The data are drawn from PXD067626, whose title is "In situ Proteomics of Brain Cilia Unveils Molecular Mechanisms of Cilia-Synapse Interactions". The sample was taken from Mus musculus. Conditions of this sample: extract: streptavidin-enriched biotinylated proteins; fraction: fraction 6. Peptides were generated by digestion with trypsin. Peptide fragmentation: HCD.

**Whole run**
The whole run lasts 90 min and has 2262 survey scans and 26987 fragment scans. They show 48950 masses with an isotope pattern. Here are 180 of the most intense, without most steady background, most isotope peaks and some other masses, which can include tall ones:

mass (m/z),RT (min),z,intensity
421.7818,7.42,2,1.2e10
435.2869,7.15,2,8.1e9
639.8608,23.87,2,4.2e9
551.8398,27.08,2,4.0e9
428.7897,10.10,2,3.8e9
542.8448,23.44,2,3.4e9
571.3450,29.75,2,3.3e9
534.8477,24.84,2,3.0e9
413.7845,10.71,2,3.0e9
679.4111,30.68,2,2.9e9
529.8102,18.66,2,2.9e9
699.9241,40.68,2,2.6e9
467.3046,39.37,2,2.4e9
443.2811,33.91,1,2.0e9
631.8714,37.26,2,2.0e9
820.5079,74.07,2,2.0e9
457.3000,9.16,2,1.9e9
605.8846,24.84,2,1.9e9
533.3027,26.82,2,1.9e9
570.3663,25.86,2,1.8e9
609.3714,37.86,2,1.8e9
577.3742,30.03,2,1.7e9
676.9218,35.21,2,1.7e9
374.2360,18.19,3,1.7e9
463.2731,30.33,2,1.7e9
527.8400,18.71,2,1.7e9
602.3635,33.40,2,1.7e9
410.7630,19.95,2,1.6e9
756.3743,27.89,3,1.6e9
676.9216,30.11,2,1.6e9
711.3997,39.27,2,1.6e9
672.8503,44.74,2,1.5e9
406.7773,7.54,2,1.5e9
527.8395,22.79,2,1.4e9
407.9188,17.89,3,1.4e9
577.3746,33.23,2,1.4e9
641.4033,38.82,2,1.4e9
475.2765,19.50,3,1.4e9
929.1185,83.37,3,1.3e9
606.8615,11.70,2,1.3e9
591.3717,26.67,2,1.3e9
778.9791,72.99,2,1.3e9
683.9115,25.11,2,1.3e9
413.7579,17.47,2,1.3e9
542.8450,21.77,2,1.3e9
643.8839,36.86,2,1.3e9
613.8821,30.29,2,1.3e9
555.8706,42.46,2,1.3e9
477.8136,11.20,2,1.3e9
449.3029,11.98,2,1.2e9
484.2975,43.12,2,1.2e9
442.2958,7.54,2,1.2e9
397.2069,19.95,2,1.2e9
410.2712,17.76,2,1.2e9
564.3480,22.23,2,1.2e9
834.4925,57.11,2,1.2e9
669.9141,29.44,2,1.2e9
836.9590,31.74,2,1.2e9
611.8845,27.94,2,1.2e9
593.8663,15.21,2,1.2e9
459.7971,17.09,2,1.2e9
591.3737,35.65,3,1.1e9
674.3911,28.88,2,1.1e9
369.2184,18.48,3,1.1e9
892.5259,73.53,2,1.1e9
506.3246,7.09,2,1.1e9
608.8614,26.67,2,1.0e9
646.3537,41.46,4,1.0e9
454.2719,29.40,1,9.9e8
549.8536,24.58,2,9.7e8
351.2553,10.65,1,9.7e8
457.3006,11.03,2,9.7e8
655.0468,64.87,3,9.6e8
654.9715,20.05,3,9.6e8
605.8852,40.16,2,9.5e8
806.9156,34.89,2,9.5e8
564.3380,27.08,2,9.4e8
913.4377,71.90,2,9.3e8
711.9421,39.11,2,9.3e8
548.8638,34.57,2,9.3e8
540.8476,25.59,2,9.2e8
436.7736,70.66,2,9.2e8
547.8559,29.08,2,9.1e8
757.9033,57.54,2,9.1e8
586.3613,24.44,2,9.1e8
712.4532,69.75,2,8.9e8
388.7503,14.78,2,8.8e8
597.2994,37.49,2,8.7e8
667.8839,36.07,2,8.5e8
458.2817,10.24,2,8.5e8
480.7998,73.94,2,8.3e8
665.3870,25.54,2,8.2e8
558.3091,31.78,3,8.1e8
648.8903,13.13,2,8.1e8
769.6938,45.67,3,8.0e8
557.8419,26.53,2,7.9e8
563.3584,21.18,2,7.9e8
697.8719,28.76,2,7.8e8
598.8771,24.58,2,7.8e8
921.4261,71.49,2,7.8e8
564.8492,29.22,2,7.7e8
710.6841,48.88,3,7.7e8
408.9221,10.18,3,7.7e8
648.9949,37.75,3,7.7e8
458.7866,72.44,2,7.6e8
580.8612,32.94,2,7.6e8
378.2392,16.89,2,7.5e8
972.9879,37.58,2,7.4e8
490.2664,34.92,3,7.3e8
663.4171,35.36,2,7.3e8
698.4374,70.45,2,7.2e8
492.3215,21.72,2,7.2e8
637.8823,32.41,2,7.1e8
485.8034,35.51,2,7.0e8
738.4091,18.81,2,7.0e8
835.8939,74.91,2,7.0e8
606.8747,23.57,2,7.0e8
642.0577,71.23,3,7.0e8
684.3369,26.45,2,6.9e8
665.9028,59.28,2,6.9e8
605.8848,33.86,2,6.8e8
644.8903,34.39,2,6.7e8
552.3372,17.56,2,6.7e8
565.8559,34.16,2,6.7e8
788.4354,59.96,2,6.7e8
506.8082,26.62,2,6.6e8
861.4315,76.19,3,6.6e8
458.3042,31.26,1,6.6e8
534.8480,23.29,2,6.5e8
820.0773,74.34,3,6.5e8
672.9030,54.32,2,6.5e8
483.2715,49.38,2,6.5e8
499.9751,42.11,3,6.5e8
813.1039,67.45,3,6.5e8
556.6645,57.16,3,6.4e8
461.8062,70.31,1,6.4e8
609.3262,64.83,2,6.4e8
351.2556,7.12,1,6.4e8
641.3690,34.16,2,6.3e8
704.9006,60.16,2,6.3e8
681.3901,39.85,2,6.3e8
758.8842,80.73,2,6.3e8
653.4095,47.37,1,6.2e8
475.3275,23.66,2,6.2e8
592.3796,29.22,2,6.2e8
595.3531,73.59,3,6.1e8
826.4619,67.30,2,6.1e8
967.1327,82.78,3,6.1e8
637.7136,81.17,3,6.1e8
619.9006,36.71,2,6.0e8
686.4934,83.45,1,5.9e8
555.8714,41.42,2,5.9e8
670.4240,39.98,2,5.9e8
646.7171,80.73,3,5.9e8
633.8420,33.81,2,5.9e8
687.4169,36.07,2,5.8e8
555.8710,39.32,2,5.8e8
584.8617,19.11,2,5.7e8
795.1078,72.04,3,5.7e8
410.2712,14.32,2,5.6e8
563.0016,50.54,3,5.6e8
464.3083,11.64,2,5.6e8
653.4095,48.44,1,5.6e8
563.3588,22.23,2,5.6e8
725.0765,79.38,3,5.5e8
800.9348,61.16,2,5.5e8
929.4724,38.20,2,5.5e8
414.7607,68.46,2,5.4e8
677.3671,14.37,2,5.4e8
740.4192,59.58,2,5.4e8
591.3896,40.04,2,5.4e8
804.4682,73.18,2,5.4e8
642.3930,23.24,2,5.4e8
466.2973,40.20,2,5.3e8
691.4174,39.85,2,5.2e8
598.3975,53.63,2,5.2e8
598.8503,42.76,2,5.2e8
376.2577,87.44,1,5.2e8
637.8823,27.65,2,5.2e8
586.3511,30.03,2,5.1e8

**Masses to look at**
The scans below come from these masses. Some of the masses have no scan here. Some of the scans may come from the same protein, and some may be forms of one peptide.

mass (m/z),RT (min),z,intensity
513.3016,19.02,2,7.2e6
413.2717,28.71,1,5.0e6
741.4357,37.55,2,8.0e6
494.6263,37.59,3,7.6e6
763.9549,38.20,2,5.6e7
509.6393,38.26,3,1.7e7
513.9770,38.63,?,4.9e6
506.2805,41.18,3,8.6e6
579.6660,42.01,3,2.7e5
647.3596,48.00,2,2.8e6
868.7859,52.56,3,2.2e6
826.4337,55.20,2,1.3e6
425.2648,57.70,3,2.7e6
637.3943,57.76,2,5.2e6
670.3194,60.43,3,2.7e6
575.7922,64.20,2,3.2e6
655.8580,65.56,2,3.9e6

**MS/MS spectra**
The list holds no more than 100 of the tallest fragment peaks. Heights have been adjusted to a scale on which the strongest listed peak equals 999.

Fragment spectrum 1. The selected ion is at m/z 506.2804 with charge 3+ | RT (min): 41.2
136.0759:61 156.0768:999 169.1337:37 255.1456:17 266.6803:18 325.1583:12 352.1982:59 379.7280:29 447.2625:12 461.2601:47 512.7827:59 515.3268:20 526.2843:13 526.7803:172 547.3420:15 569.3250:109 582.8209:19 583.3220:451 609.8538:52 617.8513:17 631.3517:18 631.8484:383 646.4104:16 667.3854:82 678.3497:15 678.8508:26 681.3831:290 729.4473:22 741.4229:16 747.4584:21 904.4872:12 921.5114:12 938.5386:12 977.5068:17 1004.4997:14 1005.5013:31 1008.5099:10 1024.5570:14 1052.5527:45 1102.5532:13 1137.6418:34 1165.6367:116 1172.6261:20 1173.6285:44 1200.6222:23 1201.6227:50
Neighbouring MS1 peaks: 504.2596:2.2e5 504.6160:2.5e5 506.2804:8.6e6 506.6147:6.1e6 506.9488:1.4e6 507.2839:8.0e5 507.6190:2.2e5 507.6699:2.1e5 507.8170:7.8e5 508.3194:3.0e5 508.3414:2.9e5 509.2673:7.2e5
Matched peaks:
156.0768,y1
583.3220,b7(2+)
631.8484,b8(2+)
681.3831,b9(2+)
526.7803,b6(2+)
1165.6367,b7
136.0759,Y immonium
352.1982,y3
461.2601,b5(2+)
1052.5527,b6
1137.6418,a7
379.7280,b4(2+)
515.3268,b2-17
266.6803,b2(2+)
255.1456,y2
741.4229,b4-17
1024.5570,a6
904.4872,b5-17
921.5114,b5
Assignment: (tmtpro)-ARPEYMLPVH (99%)
From: Glycogen phosphorylase, brain form (Pygb, Q8CI94)

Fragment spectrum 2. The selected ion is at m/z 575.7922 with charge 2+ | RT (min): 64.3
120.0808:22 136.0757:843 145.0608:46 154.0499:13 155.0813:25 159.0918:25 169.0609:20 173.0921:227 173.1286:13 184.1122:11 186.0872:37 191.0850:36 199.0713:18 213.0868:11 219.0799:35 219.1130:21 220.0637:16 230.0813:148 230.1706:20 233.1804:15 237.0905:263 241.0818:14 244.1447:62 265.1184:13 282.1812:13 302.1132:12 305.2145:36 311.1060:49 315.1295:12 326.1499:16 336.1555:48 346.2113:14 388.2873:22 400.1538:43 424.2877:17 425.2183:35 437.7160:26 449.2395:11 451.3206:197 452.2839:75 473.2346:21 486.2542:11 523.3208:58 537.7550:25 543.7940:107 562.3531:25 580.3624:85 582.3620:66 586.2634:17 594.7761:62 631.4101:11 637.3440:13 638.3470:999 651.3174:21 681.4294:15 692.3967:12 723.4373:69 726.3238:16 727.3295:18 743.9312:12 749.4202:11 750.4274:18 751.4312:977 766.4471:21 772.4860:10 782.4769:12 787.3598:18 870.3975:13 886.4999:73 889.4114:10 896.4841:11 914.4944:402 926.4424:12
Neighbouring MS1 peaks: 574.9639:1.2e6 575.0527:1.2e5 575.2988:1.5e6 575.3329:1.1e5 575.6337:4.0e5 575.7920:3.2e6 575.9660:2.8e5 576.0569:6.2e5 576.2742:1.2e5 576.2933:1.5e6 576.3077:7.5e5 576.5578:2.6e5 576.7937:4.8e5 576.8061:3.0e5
Matched peaks:
638.3470,b3
751.4312,b4
136.0757,Y immonium
914.4944,b5
237.0905,y2
173.0921,y2-64
543.7940,precursor-64(2+)
452.2839,b1
886.4999,a5
723.4373,a4
523.3208,b2
311.1060,YM(ox) internal
336.1555,y3-64
400.1538,y3
305.2145,cleaved tag
219.0799,y2-18
120.0808,F immonium
424.2877,a1
896.4841,b5-18
449.2395,y4-64
Assignment: (tmtpro)-FADIYM(ox)A (95%)
From: 5'-nucleotidase domain-containing protein 3 (Nt5dc3, Q3UHB1)

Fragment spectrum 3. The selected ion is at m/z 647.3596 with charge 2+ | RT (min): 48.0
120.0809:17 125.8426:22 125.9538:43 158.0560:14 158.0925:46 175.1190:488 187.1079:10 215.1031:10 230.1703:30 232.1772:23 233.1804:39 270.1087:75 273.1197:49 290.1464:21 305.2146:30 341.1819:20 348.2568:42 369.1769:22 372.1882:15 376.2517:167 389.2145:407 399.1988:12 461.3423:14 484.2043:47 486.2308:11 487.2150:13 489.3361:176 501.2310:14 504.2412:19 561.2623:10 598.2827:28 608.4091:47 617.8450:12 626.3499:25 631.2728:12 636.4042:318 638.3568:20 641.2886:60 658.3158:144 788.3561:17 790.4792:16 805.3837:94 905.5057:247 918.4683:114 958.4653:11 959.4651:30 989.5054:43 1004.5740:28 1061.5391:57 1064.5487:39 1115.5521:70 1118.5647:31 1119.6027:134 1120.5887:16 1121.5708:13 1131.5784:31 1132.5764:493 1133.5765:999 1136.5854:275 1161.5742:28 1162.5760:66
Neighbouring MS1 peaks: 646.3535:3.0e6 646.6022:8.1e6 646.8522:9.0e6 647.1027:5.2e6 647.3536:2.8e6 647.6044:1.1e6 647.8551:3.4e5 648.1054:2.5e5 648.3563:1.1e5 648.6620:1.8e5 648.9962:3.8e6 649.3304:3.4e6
Matched peaks:
175.1190,y1
389.2145,y3
636.4042,b3
905.5057,b6
489.3361,b2
376.2517,b1
658.3158,y6
1119.6027,b8
918.4683,y8
805.3837,y7
270.1087,PGD internal
641.2886,y6-17
273.1197,y2-17
484.2043,PGDVD internal
608.4091,a3
158.0925,y1-17
348.2568,a1
305.2146,cleaved tag
1004.5740,b7
369.1769,PGDV internal
290.1464,y2
638.3568,precursor-18(2+)
504.2412,y4
788.3561,y7-17
120.0809,F immonium
790.4792,b5
372.1882,y3-17
461.3423,a2
487.2150,y4-17
486.2308,y4-18
561.2623,y5
215.1031,DV internal
187.1079,DV-28 internal
Assignment: (tmtpro)-ALFPGDVDR (99%)
From: Glycogen phosphorylase, brain form (Pygb, Q8CI94)

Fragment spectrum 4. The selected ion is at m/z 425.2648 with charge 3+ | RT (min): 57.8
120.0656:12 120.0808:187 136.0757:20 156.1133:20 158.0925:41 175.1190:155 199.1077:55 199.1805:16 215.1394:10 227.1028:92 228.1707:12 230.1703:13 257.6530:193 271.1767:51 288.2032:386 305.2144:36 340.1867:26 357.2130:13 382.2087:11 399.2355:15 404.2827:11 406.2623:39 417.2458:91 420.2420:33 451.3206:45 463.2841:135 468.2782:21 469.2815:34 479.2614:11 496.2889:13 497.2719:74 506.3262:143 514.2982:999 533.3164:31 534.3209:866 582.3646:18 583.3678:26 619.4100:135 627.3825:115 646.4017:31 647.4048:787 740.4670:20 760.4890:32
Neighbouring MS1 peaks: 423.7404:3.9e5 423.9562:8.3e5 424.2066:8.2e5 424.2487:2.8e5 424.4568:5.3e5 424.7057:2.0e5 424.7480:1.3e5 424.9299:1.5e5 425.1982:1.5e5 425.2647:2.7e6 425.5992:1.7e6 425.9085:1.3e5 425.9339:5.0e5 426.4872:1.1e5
Matched peaks:
514.2982,y4
534.3209,b3
647.4048,b4
288.2032,y2
257.6530,y4(2+)
175.1190,y1
506.3262,a3
463.2841,b2
619.4100,a4
627.3825,y5
227.1028,PE internal
417.2458,y3
497.2719,y4-17
199.1077,PE-28 internal
271.1767,y2-17
158.0925,y1-17
406.2623,b1
305.2144,cleaved tag
760.4890,b5
340.1867,IPE internal
740.4670,y6
399.2355,y3-18
496.2889,y4-18
Assignment: (tmtpro)-TGAIIPELR (99%)
From: 5'-nucleotidase domain-containing protein 3 (Nt5dc3, Q3UHB1)

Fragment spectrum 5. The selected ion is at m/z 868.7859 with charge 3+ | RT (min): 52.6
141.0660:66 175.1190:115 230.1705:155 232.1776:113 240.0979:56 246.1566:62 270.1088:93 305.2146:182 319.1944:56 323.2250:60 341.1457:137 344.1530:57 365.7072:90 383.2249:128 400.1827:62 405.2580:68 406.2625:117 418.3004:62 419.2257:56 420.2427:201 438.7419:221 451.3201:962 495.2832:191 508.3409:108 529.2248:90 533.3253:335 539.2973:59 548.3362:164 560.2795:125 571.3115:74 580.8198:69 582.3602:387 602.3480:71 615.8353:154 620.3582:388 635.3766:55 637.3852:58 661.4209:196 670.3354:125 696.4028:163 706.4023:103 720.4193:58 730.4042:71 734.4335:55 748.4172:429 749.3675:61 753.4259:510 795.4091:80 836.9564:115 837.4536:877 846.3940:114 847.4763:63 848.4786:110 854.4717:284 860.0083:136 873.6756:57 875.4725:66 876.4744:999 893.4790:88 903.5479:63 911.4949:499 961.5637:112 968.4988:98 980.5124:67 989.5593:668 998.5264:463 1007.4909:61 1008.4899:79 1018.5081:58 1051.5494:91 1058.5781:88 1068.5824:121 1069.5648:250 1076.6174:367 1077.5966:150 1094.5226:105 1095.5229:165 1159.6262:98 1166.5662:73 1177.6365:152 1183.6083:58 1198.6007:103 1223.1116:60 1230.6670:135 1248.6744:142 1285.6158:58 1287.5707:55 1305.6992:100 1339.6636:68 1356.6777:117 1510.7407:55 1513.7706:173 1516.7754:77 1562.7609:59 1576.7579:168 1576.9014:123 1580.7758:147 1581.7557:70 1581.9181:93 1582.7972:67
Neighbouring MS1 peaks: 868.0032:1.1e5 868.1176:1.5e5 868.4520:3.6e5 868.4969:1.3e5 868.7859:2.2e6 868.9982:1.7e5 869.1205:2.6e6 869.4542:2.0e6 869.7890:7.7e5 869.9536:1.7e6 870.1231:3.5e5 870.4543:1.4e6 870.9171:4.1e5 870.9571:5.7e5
Matched peaks:
876.4744,b5
451.3201,y1
837.4536,y5-17
989.5593,b6
753.4259,y4
911.4949,y6
998.5264,y7
748.4172,b4
620.3582,b3
582.3602,y2
533.3253,b2
854.4717,y5
1069.5648,y8
420.2427,b1
305.2146,cleaved tag
696.4028,y3
1177.6365,b8
1248.6744,b9
1230.6670,b9-18
1356.6777,y11
961.5637,a6
848.4786,a5
1198.6007,y9
1305.6992,b10
1159.6262,b8-18
1051.5494,y8-18
1058.5781,b7-18
893.4790,y6-18
602.3480,b3-18
730.4042,b4-18
980.5124,y7-18
720.4193,a4
419.2257,y5-17(2+)
1510.7407,y13-18
Assignment: (tmtpro)-DLSQQISTAGTEASGTGNMK(tmtpro) (99%)
From: Glycogen phosphorylase, brain form (Pygb, Q8CI94)

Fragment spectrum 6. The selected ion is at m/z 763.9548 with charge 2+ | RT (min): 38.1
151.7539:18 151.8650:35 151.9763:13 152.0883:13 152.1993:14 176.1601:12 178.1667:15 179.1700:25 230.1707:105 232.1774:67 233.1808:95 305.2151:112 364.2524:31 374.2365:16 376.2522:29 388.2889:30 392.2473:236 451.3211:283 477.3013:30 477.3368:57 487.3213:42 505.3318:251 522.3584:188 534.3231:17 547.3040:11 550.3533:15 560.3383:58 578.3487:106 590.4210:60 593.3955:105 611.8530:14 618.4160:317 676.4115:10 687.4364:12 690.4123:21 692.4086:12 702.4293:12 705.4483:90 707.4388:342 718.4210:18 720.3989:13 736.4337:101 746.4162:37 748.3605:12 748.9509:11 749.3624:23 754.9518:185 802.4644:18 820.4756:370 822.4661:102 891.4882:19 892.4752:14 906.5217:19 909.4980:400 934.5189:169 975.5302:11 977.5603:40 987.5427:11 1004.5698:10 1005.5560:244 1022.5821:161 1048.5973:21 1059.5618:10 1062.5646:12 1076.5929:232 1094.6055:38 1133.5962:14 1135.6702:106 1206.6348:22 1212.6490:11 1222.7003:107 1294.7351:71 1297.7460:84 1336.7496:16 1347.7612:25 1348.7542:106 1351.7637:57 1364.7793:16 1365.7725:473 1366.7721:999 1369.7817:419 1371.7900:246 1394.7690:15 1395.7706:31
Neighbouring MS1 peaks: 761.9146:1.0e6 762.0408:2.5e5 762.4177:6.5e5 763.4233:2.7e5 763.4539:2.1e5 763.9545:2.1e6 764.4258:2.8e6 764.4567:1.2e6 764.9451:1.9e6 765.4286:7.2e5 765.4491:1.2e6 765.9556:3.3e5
Matched peaks:
909.4980,y6
820.4756,b5
707.4388,y4
618.4160,b3
451.3211,y1
505.3318,b2
1005.5560,b7
392.2473,b1
1076.5929,b8
522.3584,y2
754.9518,precursor-18(2+)
934.5189,b6
1022.5821,y7
305.2151,cleaved tag
1135.6702,y8
593.3955,y3
822.4661,y5
705.4483,b4
590.4210,a3
477.3368,a2
487.3213,b2-18
977.5603,a7
364.2524,a1
690.4123,y4-17
1048.5973,a8
891.4882,y6-18
906.5217,a6
802.4644,b5-18
892.4752,y6-17
687.4364,b4-18
987.5427,b7-18
1059.5618,b8-17
1004.5698,y7-18
Assignment: (tmtpro)-SLISDNAAK(tmtpro) (99%)
From: Serine/threonine-protein phosphatase 2A 56 kDa regulatory subunit gamma isoform (Ppp2r5c, Q60996)

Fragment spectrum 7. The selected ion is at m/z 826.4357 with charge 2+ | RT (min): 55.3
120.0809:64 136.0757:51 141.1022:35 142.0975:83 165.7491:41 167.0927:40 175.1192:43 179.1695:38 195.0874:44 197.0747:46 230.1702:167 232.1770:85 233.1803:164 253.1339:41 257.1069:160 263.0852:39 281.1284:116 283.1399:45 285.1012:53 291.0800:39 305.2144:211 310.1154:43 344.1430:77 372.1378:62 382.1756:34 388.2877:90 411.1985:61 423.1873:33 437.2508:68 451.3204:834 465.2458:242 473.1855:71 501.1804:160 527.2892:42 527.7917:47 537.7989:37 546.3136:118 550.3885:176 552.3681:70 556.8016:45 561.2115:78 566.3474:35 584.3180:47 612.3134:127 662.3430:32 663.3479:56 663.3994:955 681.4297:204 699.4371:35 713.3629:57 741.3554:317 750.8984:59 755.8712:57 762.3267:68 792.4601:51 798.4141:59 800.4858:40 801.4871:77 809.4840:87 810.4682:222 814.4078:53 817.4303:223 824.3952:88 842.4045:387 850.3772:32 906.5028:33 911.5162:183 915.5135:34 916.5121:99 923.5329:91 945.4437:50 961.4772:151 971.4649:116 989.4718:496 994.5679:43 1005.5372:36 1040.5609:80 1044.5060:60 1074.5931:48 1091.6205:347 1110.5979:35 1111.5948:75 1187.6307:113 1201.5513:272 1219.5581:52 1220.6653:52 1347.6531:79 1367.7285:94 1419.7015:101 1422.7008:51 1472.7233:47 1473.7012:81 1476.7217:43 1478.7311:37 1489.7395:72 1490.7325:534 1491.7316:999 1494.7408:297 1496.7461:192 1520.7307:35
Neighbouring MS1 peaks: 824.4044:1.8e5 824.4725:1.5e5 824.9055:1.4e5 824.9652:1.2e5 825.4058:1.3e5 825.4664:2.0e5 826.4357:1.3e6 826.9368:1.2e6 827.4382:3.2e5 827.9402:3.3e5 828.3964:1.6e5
Matched peaks:
663.3994,y3
451.3204,y1
989.4718,b5
842.4045,b4
741.3554,b3
1201.5513,b7
465.2458,b1
817.4303,precursor-18(2+)
810.4682,y4
305.2144,cleaved tag
911.5162,y5
961.4772,a5
612.3134,b2
971.4649,b5-18
1187.6307,y7
824.3952,b4-18
1040.5609,y6
437.2508,a1
120.0809,F immonium
713.3629,a3
814.4078,a4
792.4601,y4-18
584.3180,a2
566.3474,y2
Assignment: (tmtpro)-C(cam)FETFPDK(tmtpro) (99%)
From: Glycogen phosphorylase, brain form (Pygb, Q8CI94)

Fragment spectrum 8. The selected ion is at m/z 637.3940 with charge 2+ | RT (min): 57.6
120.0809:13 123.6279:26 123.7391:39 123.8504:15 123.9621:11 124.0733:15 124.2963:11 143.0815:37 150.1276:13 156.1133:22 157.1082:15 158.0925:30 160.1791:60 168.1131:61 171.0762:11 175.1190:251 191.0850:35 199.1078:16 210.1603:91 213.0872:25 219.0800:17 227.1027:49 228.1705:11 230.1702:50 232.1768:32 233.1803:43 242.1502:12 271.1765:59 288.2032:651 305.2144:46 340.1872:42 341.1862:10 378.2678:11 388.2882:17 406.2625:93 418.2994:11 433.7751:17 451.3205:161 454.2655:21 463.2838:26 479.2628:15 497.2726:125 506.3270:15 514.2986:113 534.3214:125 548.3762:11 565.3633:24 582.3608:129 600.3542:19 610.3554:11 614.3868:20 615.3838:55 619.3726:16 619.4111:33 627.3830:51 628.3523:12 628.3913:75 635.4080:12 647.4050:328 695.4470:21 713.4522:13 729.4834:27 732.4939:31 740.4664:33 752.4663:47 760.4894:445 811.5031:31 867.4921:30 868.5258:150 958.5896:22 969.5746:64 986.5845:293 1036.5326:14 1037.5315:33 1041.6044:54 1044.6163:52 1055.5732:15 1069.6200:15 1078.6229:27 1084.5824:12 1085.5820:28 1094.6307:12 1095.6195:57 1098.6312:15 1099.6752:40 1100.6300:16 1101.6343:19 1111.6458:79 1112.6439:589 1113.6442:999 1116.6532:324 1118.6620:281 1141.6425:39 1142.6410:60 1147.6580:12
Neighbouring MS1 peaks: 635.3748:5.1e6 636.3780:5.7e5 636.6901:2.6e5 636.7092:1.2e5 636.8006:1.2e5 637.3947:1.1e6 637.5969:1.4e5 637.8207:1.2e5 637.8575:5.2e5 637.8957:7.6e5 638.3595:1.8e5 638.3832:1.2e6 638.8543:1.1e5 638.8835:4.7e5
The same neutral mass as scan 4, in a different charge state and at about the same time. Recurring here: scan 4's b3, b4, b5, y1, y2, y4, y5 and y6.
Matched peaks:
288.2032,y2
760.4894,b5
647.4050,b4
986.5845,b7
175.1190,y1
868.5258,y8
497.2726,y4-17
534.3214,b3
514.2986,y4
406.2625,b1
628.3913,precursor-18(2+)
271.1765,y2-17
627.3830,y5
227.1027,PE internal
305.2144,cleaved tag
340.1872,IPE internal
1099.6752,b8
619.4111,a4
740.4664,y6
732.4939,a5
811.5031,y7
158.0925,y1-17
463.2838,b2
958.5896,a7
199.1078,PE-28 internal
157.1082,y1-18
506.3270,a3
242.1502,GAI internal
378.2678,a1
610.3554,y5-17
Assignment: (tmtpro)-TGAIIPELR (99%)
From: 5'-nucleotidase domain-containing protein 3 (Nt5dc3, Q3UHB1)

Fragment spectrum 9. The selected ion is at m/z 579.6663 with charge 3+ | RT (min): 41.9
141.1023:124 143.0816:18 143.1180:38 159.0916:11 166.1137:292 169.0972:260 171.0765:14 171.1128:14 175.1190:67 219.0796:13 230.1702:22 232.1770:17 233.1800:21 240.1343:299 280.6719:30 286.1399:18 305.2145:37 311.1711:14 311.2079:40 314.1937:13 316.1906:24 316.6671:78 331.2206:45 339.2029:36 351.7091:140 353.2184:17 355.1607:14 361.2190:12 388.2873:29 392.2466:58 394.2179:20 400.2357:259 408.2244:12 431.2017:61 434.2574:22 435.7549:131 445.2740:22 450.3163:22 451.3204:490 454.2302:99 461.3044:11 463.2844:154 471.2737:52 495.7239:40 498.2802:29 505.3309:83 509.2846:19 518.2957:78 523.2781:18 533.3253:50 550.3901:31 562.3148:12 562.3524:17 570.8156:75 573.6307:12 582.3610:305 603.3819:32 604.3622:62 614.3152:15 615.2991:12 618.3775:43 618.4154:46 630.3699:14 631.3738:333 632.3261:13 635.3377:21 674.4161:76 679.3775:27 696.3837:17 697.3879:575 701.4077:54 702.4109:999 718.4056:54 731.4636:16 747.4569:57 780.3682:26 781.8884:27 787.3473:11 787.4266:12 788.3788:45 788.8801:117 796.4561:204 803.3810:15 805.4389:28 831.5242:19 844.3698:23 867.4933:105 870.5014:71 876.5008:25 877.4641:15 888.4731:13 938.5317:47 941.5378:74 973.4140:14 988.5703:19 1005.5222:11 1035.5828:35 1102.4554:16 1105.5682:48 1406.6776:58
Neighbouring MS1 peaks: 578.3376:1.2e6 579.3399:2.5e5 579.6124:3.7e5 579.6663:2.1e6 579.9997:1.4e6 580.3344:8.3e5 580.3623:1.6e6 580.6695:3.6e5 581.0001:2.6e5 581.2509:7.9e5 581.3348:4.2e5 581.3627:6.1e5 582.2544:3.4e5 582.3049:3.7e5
Matched peaks:
702.4109,b5
697.3879,y3
451.3204,y1
631.3738,b4
582.3610,y2
240.1343,APA internal
169.0972,AP internal
796.4561,y4
463.2844,b2
141.1023,AP-28 internal
867.4933,y5
454.2302,PAAVD internal
518.2957,y7(2+)
674.4161,a5
941.5378,b8
870.5014,b7
392.2466,b1
938.5317,y6
143.1180,AV-28 internal
305.2145,cleaved tag
339.2029,PAAV internal
1035.5828,y7
603.3819,a4
679.3775,y3-18
445.2740,b2-18
509.2846,y7-18(2+)
286.1399,AVD internal
143.0816,AA internal
311.1711,APAA internal
171.1128,AV internal
408.2244,PAAPA internal
Assignment: (tmtpro)-SAPAAPAAVDMK(tmtpro) (99%)
From: 5'-nucleotidase domain-containing protein 3 (Nt5dc3, Q3UHB1)

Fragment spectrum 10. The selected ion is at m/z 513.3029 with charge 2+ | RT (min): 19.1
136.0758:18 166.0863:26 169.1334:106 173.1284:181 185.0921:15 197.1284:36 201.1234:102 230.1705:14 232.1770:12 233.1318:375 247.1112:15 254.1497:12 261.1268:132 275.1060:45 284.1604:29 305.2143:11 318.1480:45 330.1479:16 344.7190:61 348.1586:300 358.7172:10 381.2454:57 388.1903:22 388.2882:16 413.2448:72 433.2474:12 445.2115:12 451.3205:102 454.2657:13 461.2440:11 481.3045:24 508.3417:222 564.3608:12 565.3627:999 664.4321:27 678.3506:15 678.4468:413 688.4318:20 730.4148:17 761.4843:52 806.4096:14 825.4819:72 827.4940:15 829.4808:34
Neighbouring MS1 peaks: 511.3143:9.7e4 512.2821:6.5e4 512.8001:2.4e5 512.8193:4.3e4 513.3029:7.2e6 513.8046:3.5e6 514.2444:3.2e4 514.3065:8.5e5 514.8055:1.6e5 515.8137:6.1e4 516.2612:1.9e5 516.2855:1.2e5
Matched peaks:
565.3627,y3
678.4468,y4
233.1318,M(ox)I-28 internal
348.1586,b3
508.3417,y2
173.1284,a2
261.1268,M(ox)I internal
201.1234,b2
451.3205,y1
413.2448,y5(2+)
825.4819,y5
381.2454,y5-64(2+)
761.4843,y5-64
318.1480,M(ox)IG internal
284.1604,b3-64
481.3045,precursor-64(2+)
330.1479,b3-18
247.1112,VM(ox) internal
454.2657,y6-17(2+)
433.2474,a4
305.2143,cleaved tag
461.2440,b4
Assignment: TVM(ox)IGGK(tmtpro) (99%)
From: Glycogen phosphorylase, brain form (Pygb, Q8CI94)

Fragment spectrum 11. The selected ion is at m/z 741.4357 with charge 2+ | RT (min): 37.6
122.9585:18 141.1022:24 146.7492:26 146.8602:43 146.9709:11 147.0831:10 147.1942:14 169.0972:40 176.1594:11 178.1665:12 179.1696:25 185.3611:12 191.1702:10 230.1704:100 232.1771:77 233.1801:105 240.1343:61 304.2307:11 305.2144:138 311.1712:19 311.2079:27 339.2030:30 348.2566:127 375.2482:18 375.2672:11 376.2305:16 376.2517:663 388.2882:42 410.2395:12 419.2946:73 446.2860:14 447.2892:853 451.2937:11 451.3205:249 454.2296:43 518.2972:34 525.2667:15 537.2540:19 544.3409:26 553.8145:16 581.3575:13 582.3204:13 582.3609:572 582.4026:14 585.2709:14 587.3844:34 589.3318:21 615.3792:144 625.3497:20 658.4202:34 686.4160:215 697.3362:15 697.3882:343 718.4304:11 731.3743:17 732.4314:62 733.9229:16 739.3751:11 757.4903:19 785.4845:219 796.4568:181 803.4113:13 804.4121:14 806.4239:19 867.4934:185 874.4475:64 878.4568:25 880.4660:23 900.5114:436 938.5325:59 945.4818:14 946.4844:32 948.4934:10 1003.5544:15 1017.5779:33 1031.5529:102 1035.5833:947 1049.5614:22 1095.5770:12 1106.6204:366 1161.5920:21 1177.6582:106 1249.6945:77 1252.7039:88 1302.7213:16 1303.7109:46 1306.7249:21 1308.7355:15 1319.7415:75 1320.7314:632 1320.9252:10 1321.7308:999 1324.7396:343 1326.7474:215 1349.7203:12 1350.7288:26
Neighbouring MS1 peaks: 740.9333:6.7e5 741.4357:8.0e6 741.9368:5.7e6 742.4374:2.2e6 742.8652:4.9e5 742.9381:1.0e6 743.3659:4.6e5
Against scan 9, the neutral mass is about 255.12 Da lighter. The peaks in common include that scan's y1, y2, y3, y4, y5, y6, y7 and y7(2+). Shifted by that mass: scan 9's b4 to 376.2517 (b1 here), b5 to 447.2892 (b2 here), b7 to 615.3792 (b4 here), b8 to 686.4160 (b5 here).
Matched peaks:
1035.5833,y7
447.2892,b2
376.2517,b1
582.3609,y2
900.5114,b7
1106.6204,y8
697.3882,y3
451.3205,y1
785.4845,b6
686.4160,b5
867.4934,y5
796.4568,y4
615.3792,b4
305.2144,cleaved tag
348.2566,a1
1031.5529,b8
419.2946,a2
732.4314,precursor-18(2+)
240.1343,APA internal
938.5325,y6
454.2296,PAAVD internal
169.0972,AP internal
518.2972,y7(2+)
658.4202,a5
587.3844,a4
1017.5779,y7-18
339.2030,PAAV internal
544.3409,b3
141.1022,AP-28 internal
757.4903,a6
311.1712,APAA internal
553.8145,y8(2+)
1003.5544,a8
585.2709,PAAVDM internal
Assignment: (tmtpro)-AAPAAVDMK(tmtpro) (99%)
From: 5'-nucleotidase domain-containing protein 3 (Nt5dc3, Q3UHB1)

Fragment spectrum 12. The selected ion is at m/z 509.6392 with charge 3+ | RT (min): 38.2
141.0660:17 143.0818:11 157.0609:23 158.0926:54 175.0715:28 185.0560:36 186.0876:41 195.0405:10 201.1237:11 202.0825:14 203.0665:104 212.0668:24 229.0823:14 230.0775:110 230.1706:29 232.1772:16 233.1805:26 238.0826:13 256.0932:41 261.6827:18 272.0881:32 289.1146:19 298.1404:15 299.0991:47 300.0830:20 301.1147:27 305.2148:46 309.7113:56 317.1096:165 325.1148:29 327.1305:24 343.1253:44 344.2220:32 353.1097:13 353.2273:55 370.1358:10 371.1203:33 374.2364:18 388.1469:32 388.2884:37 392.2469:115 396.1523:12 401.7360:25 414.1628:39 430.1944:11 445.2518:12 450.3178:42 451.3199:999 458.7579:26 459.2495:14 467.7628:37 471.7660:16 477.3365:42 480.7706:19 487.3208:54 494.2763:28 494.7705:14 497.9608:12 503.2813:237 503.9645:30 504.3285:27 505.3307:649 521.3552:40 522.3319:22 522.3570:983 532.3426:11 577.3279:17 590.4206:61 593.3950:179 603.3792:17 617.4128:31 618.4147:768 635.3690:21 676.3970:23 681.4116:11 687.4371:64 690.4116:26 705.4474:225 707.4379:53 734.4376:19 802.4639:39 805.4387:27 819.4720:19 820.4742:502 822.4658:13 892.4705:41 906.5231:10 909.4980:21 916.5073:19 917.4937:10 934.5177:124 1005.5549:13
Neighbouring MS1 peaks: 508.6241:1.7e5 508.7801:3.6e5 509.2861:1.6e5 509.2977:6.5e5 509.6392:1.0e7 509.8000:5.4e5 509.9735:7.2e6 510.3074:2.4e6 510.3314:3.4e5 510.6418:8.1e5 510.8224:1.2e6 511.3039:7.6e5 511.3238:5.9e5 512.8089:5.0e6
Same neutral mass as scan 6, in a different charge state and at about the same time. Recurring here: that scan's b6, b7, y1, y2, y3, y4, y5 and y6.
Matched peaks:
451.3199,y1
522.3570,y2
618.4147,b3
505.3307,b2
820.4742,b5
503.2813,y7-17(2+)
705.4474,b4
593.3950,y3
317.1096,SDN internal
934.5177,b6
392.2469,b1
230.0775,DN internal
203.0665,SD internal
687.4371,b4-18
590.4206,a3
158.0926,NA-28 internal
487.3208,b2-18
707.4379,y4
299.0991,SDN-18 internal
305.2148,cleaved tag
477.3365,a2
186.0876,NA internal
892.4705,y6-17
802.4639,b5-18
185.0560,SD-18 internal
388.1469,SDNA internal
503.9645,precursor-17(3+)
175.0715,SD-28 internal
301.1147,DNA internal
805.4387,y5-17
690.4116,y4-17
909.4980,y6
916.5073,b6-18
261.6827,y2(2+)
202.0825,DN-28 internal
1005.5549,b7
822.4658,y5
201.1237,IS internal
430.1944,ISDN internal
143.0818,AA internal
917.4937,b6-17
906.5231,a6
Assignment: (tmtpro)-SLISDNAAK(tmtpro) (99%)
From: Serine/threonine-protein phosphatase 2A 56 kDa regulatory subunit gamma isoform (Ppp2r5c, Q60996)

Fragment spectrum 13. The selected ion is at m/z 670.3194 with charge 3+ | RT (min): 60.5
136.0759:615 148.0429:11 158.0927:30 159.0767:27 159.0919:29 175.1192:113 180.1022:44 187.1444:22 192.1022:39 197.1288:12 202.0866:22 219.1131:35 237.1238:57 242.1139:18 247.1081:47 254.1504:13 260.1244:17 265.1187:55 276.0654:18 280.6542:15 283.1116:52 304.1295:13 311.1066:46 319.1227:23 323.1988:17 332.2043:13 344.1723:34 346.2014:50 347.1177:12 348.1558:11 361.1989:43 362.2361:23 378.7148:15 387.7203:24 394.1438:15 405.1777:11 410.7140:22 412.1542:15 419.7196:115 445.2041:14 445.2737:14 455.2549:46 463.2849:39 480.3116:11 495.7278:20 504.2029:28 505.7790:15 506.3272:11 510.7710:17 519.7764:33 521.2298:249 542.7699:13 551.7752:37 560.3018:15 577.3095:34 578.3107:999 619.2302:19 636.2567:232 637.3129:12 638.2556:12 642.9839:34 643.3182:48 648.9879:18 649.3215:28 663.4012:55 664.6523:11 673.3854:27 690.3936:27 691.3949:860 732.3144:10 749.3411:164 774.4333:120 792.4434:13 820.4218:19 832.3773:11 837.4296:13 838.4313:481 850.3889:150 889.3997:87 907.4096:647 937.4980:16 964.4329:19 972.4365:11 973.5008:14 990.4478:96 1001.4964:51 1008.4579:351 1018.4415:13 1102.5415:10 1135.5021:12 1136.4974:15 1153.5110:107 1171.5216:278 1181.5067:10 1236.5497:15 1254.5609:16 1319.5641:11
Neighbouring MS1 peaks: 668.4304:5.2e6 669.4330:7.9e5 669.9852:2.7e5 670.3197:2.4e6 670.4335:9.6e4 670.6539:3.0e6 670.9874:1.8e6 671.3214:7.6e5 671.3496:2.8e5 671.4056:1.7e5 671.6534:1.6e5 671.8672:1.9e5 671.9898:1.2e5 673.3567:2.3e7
Matched peaks:
578.3107,b3
691.3949,b4
907.4096,y7
136.0759,Y immonium
838.4313,b5
1008.4579,y8
1171.5216,y9
521.2298,y3
636.2567,y4
749.3411,y5
850.3889,y6
774.4333,b5-64
175.1192,y1
1153.5110,y9-18
990.4478,y8-18
889.3997,y7-18
237.1238,YT-28 internal
663.4012,a4
265.1187,YT internal
283.1116,M(ox)Y-28 internal
1001.4964,b6
247.1081,YT-18 internal
311.1066,M(ox)Y internal
361.1989,y2
463.2849,b2
344.1723,y2-17
158.0927,y1-17
159.0919,W immonium
649.3215,precursor-64(3+) iso1
504.2029,y3-17
673.3854,b4-18
159.0767,TG internal
319.1227,C(cam)W-28 internal
362.2361,b1
495.7278,y8-18(2+)
619.2302,y4-17
820.4218,b5-18
276.0654,DC(cam) internal
648.9879,precursor-64(3+)
242.1139,TGT-18 internal
260.1244,TGT internal
1254.5609,y10-64
937.4980,b6-64
412.1542,M(ox)YT internal
560.3018,b3-18
394.1438,M(ox)YT-18 internal
445.2737,b2-18
973.5008,a6
445.2041,y7-18(2+)
347.1177,C(cam)W internal
832.3773,y6-18
1102.5415,b7
732.3144,y5-17
Assignment: (tmtpro)-GTDIM(ox)YTGTLDC(cam)WR (99%)
From: ADP/ATP translocase 2 (Slc25a5, P51881)

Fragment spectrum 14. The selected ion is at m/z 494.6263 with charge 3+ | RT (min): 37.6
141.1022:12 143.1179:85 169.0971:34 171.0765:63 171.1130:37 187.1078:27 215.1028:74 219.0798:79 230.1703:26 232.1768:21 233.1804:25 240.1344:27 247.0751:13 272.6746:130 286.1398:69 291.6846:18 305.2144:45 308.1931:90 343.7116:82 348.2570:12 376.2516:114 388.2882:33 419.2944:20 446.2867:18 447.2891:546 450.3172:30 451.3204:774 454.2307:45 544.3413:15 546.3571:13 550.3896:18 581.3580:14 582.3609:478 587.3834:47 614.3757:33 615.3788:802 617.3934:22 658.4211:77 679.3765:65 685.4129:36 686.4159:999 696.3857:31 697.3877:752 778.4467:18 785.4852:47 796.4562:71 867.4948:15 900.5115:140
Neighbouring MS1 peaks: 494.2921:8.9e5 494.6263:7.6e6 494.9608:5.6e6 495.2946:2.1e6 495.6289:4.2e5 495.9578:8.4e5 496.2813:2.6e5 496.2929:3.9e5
Same neutral mass as scan 11, at another charge and at about the same time. The peaks in common include scan 11's b5, b6, b7, y1, y2, y3, y4 and y5.
Matched peaks:
686.4159,b5
615.3788,b4
451.3204,y1
697.3877,y3
447.2891,b2
582.3609,y2
900.5115,b7
376.2516,b1
143.1179,AV-28 internal
219.0798,DM-28 internal
658.4211,a5
215.1028,VD internal
796.4562,y4
286.1398,AVD internal
679.3765,y3-18
785.4852,b6
587.3834,a4
454.2307,PAAVD internal
305.2144,cleaved tag
171.1130,AV internal
169.0971,AP internal
187.1078,VD-28 internal
240.1344,APA internal
419.2944,a2
291.6846,y2(2+)
778.4467,y4-18
867.4948,y5
544.3413,b3
247.0751,DM internal
348.2570,a1
141.1022,AP-28 internal
Assignment: (tmtpro)-AAPAAVDMK(tmtpro) (99%)
From: 5'-nucleotidase domain-containing protein 3 (Nt5dc3, Q3UHB1)

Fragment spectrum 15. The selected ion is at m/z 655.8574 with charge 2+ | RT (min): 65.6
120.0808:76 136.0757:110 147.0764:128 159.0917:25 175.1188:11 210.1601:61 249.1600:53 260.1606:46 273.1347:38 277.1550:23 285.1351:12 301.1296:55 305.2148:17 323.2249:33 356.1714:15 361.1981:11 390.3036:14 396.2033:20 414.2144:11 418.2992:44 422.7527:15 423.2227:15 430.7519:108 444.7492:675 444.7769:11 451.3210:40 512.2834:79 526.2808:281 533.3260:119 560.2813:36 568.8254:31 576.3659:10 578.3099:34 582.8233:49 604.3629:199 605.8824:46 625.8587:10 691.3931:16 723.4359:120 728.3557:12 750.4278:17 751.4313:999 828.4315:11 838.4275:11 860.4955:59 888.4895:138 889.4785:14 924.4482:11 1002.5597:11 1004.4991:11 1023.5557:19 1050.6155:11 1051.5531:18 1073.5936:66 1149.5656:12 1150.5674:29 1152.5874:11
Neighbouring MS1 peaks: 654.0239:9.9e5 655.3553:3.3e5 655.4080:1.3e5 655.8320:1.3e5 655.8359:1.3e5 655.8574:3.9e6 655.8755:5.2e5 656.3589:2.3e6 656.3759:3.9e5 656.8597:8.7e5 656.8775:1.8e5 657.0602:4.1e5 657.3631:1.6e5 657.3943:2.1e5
Matched peaks:
751.4313,b4
444.7492,b5(2+)
526.2808,b6(2+)
604.3629,b3
888.4895,b5
147.0764,y1
723.4359,a4
533.3260,b2
136.0757,Y immonium
120.0808,F immonium
860.4955,a5
301.1296,HY internal
249.1600,YI-28 internal
582.8233,b7(2+)
260.1606,y2
418.2992,b1
273.1347,HY-28 internal
560.2813,y4
277.1550,YI internal
1023.5557,a6
1051.5531,b6
305.2148,cleaved tag
356.1714,AFH internal
423.2227,y3
390.3036,a1
285.1351,FH internal
414.2144,HYI internal
576.3659,a3
Assignment: (tmtpro)-IDAFHYIQ (99%)
From: 5'-nucleotidase domain-containing protein 3 (Nt5dc3, Q3UHB1)

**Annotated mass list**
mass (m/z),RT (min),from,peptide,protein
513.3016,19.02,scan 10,TVM(ox)IGGK(tmtpro),Pygb
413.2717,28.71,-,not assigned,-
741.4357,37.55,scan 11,(tmtpro)-AAPAAVDMK(tmtpro),Nt5dc3
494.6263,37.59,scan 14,(tmtpro)-AAPAAVDMK(tmtpro),Nt5dc3
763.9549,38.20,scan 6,(tmtpro)-SLISDNAAK(tmtpro),Ppp2r5c
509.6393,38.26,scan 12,(tmtpro)-SLISDNAAK(tmtpro),Ppp2r5c
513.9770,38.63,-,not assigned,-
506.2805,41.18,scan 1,(tmtpro)-ARPEYMLPVH,Pygb
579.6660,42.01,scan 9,(tmtpro)-SAPAAPAAVDMK(tmtpro),Nt5dc3
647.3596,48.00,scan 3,(tmtpro)-ALFPGDVDR,Pygb
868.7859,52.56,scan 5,(tmtpro)-DLSQQISTAGTEASGTGNMK(tmtpro),Pygb
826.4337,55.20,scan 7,(tmtpro)-C(cam)FETFPDK(tmtpro),Pygb
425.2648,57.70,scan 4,(tmtpro)-TGAIIPELR,Nt5dc3
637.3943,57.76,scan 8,(tmtpro)-TGAIIPELR,Nt5dc3
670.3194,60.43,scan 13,(tmtpro)-GTDIM(ox)YTGTLDC(cam)WR,Slc25a5
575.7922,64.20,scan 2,(tmtpro)-FADIYM(ox)A,Nt5dc3
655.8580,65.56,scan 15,(tmtpro)-IDAFHYIQ,Nt5dc3

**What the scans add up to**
- Scans 1, 3, 5, 7 and 10: 5 peptides of Glycogen phosphorylase, brain form (Pygb, Q8CI94). These scans cover residues 193-202, 326-333, 417-425, 603-609 and 662-681 of its 843 residues.
- Scans 2, 4, 8, 9, 11, 14 and 15: 5 peptides of 5'-nucleotidase domain-containing protein 3 (Nt5dc3, Q3UHB1). These scans cover residues 41-52, 160-167, 404-412 and 494-500 of its 546 residues.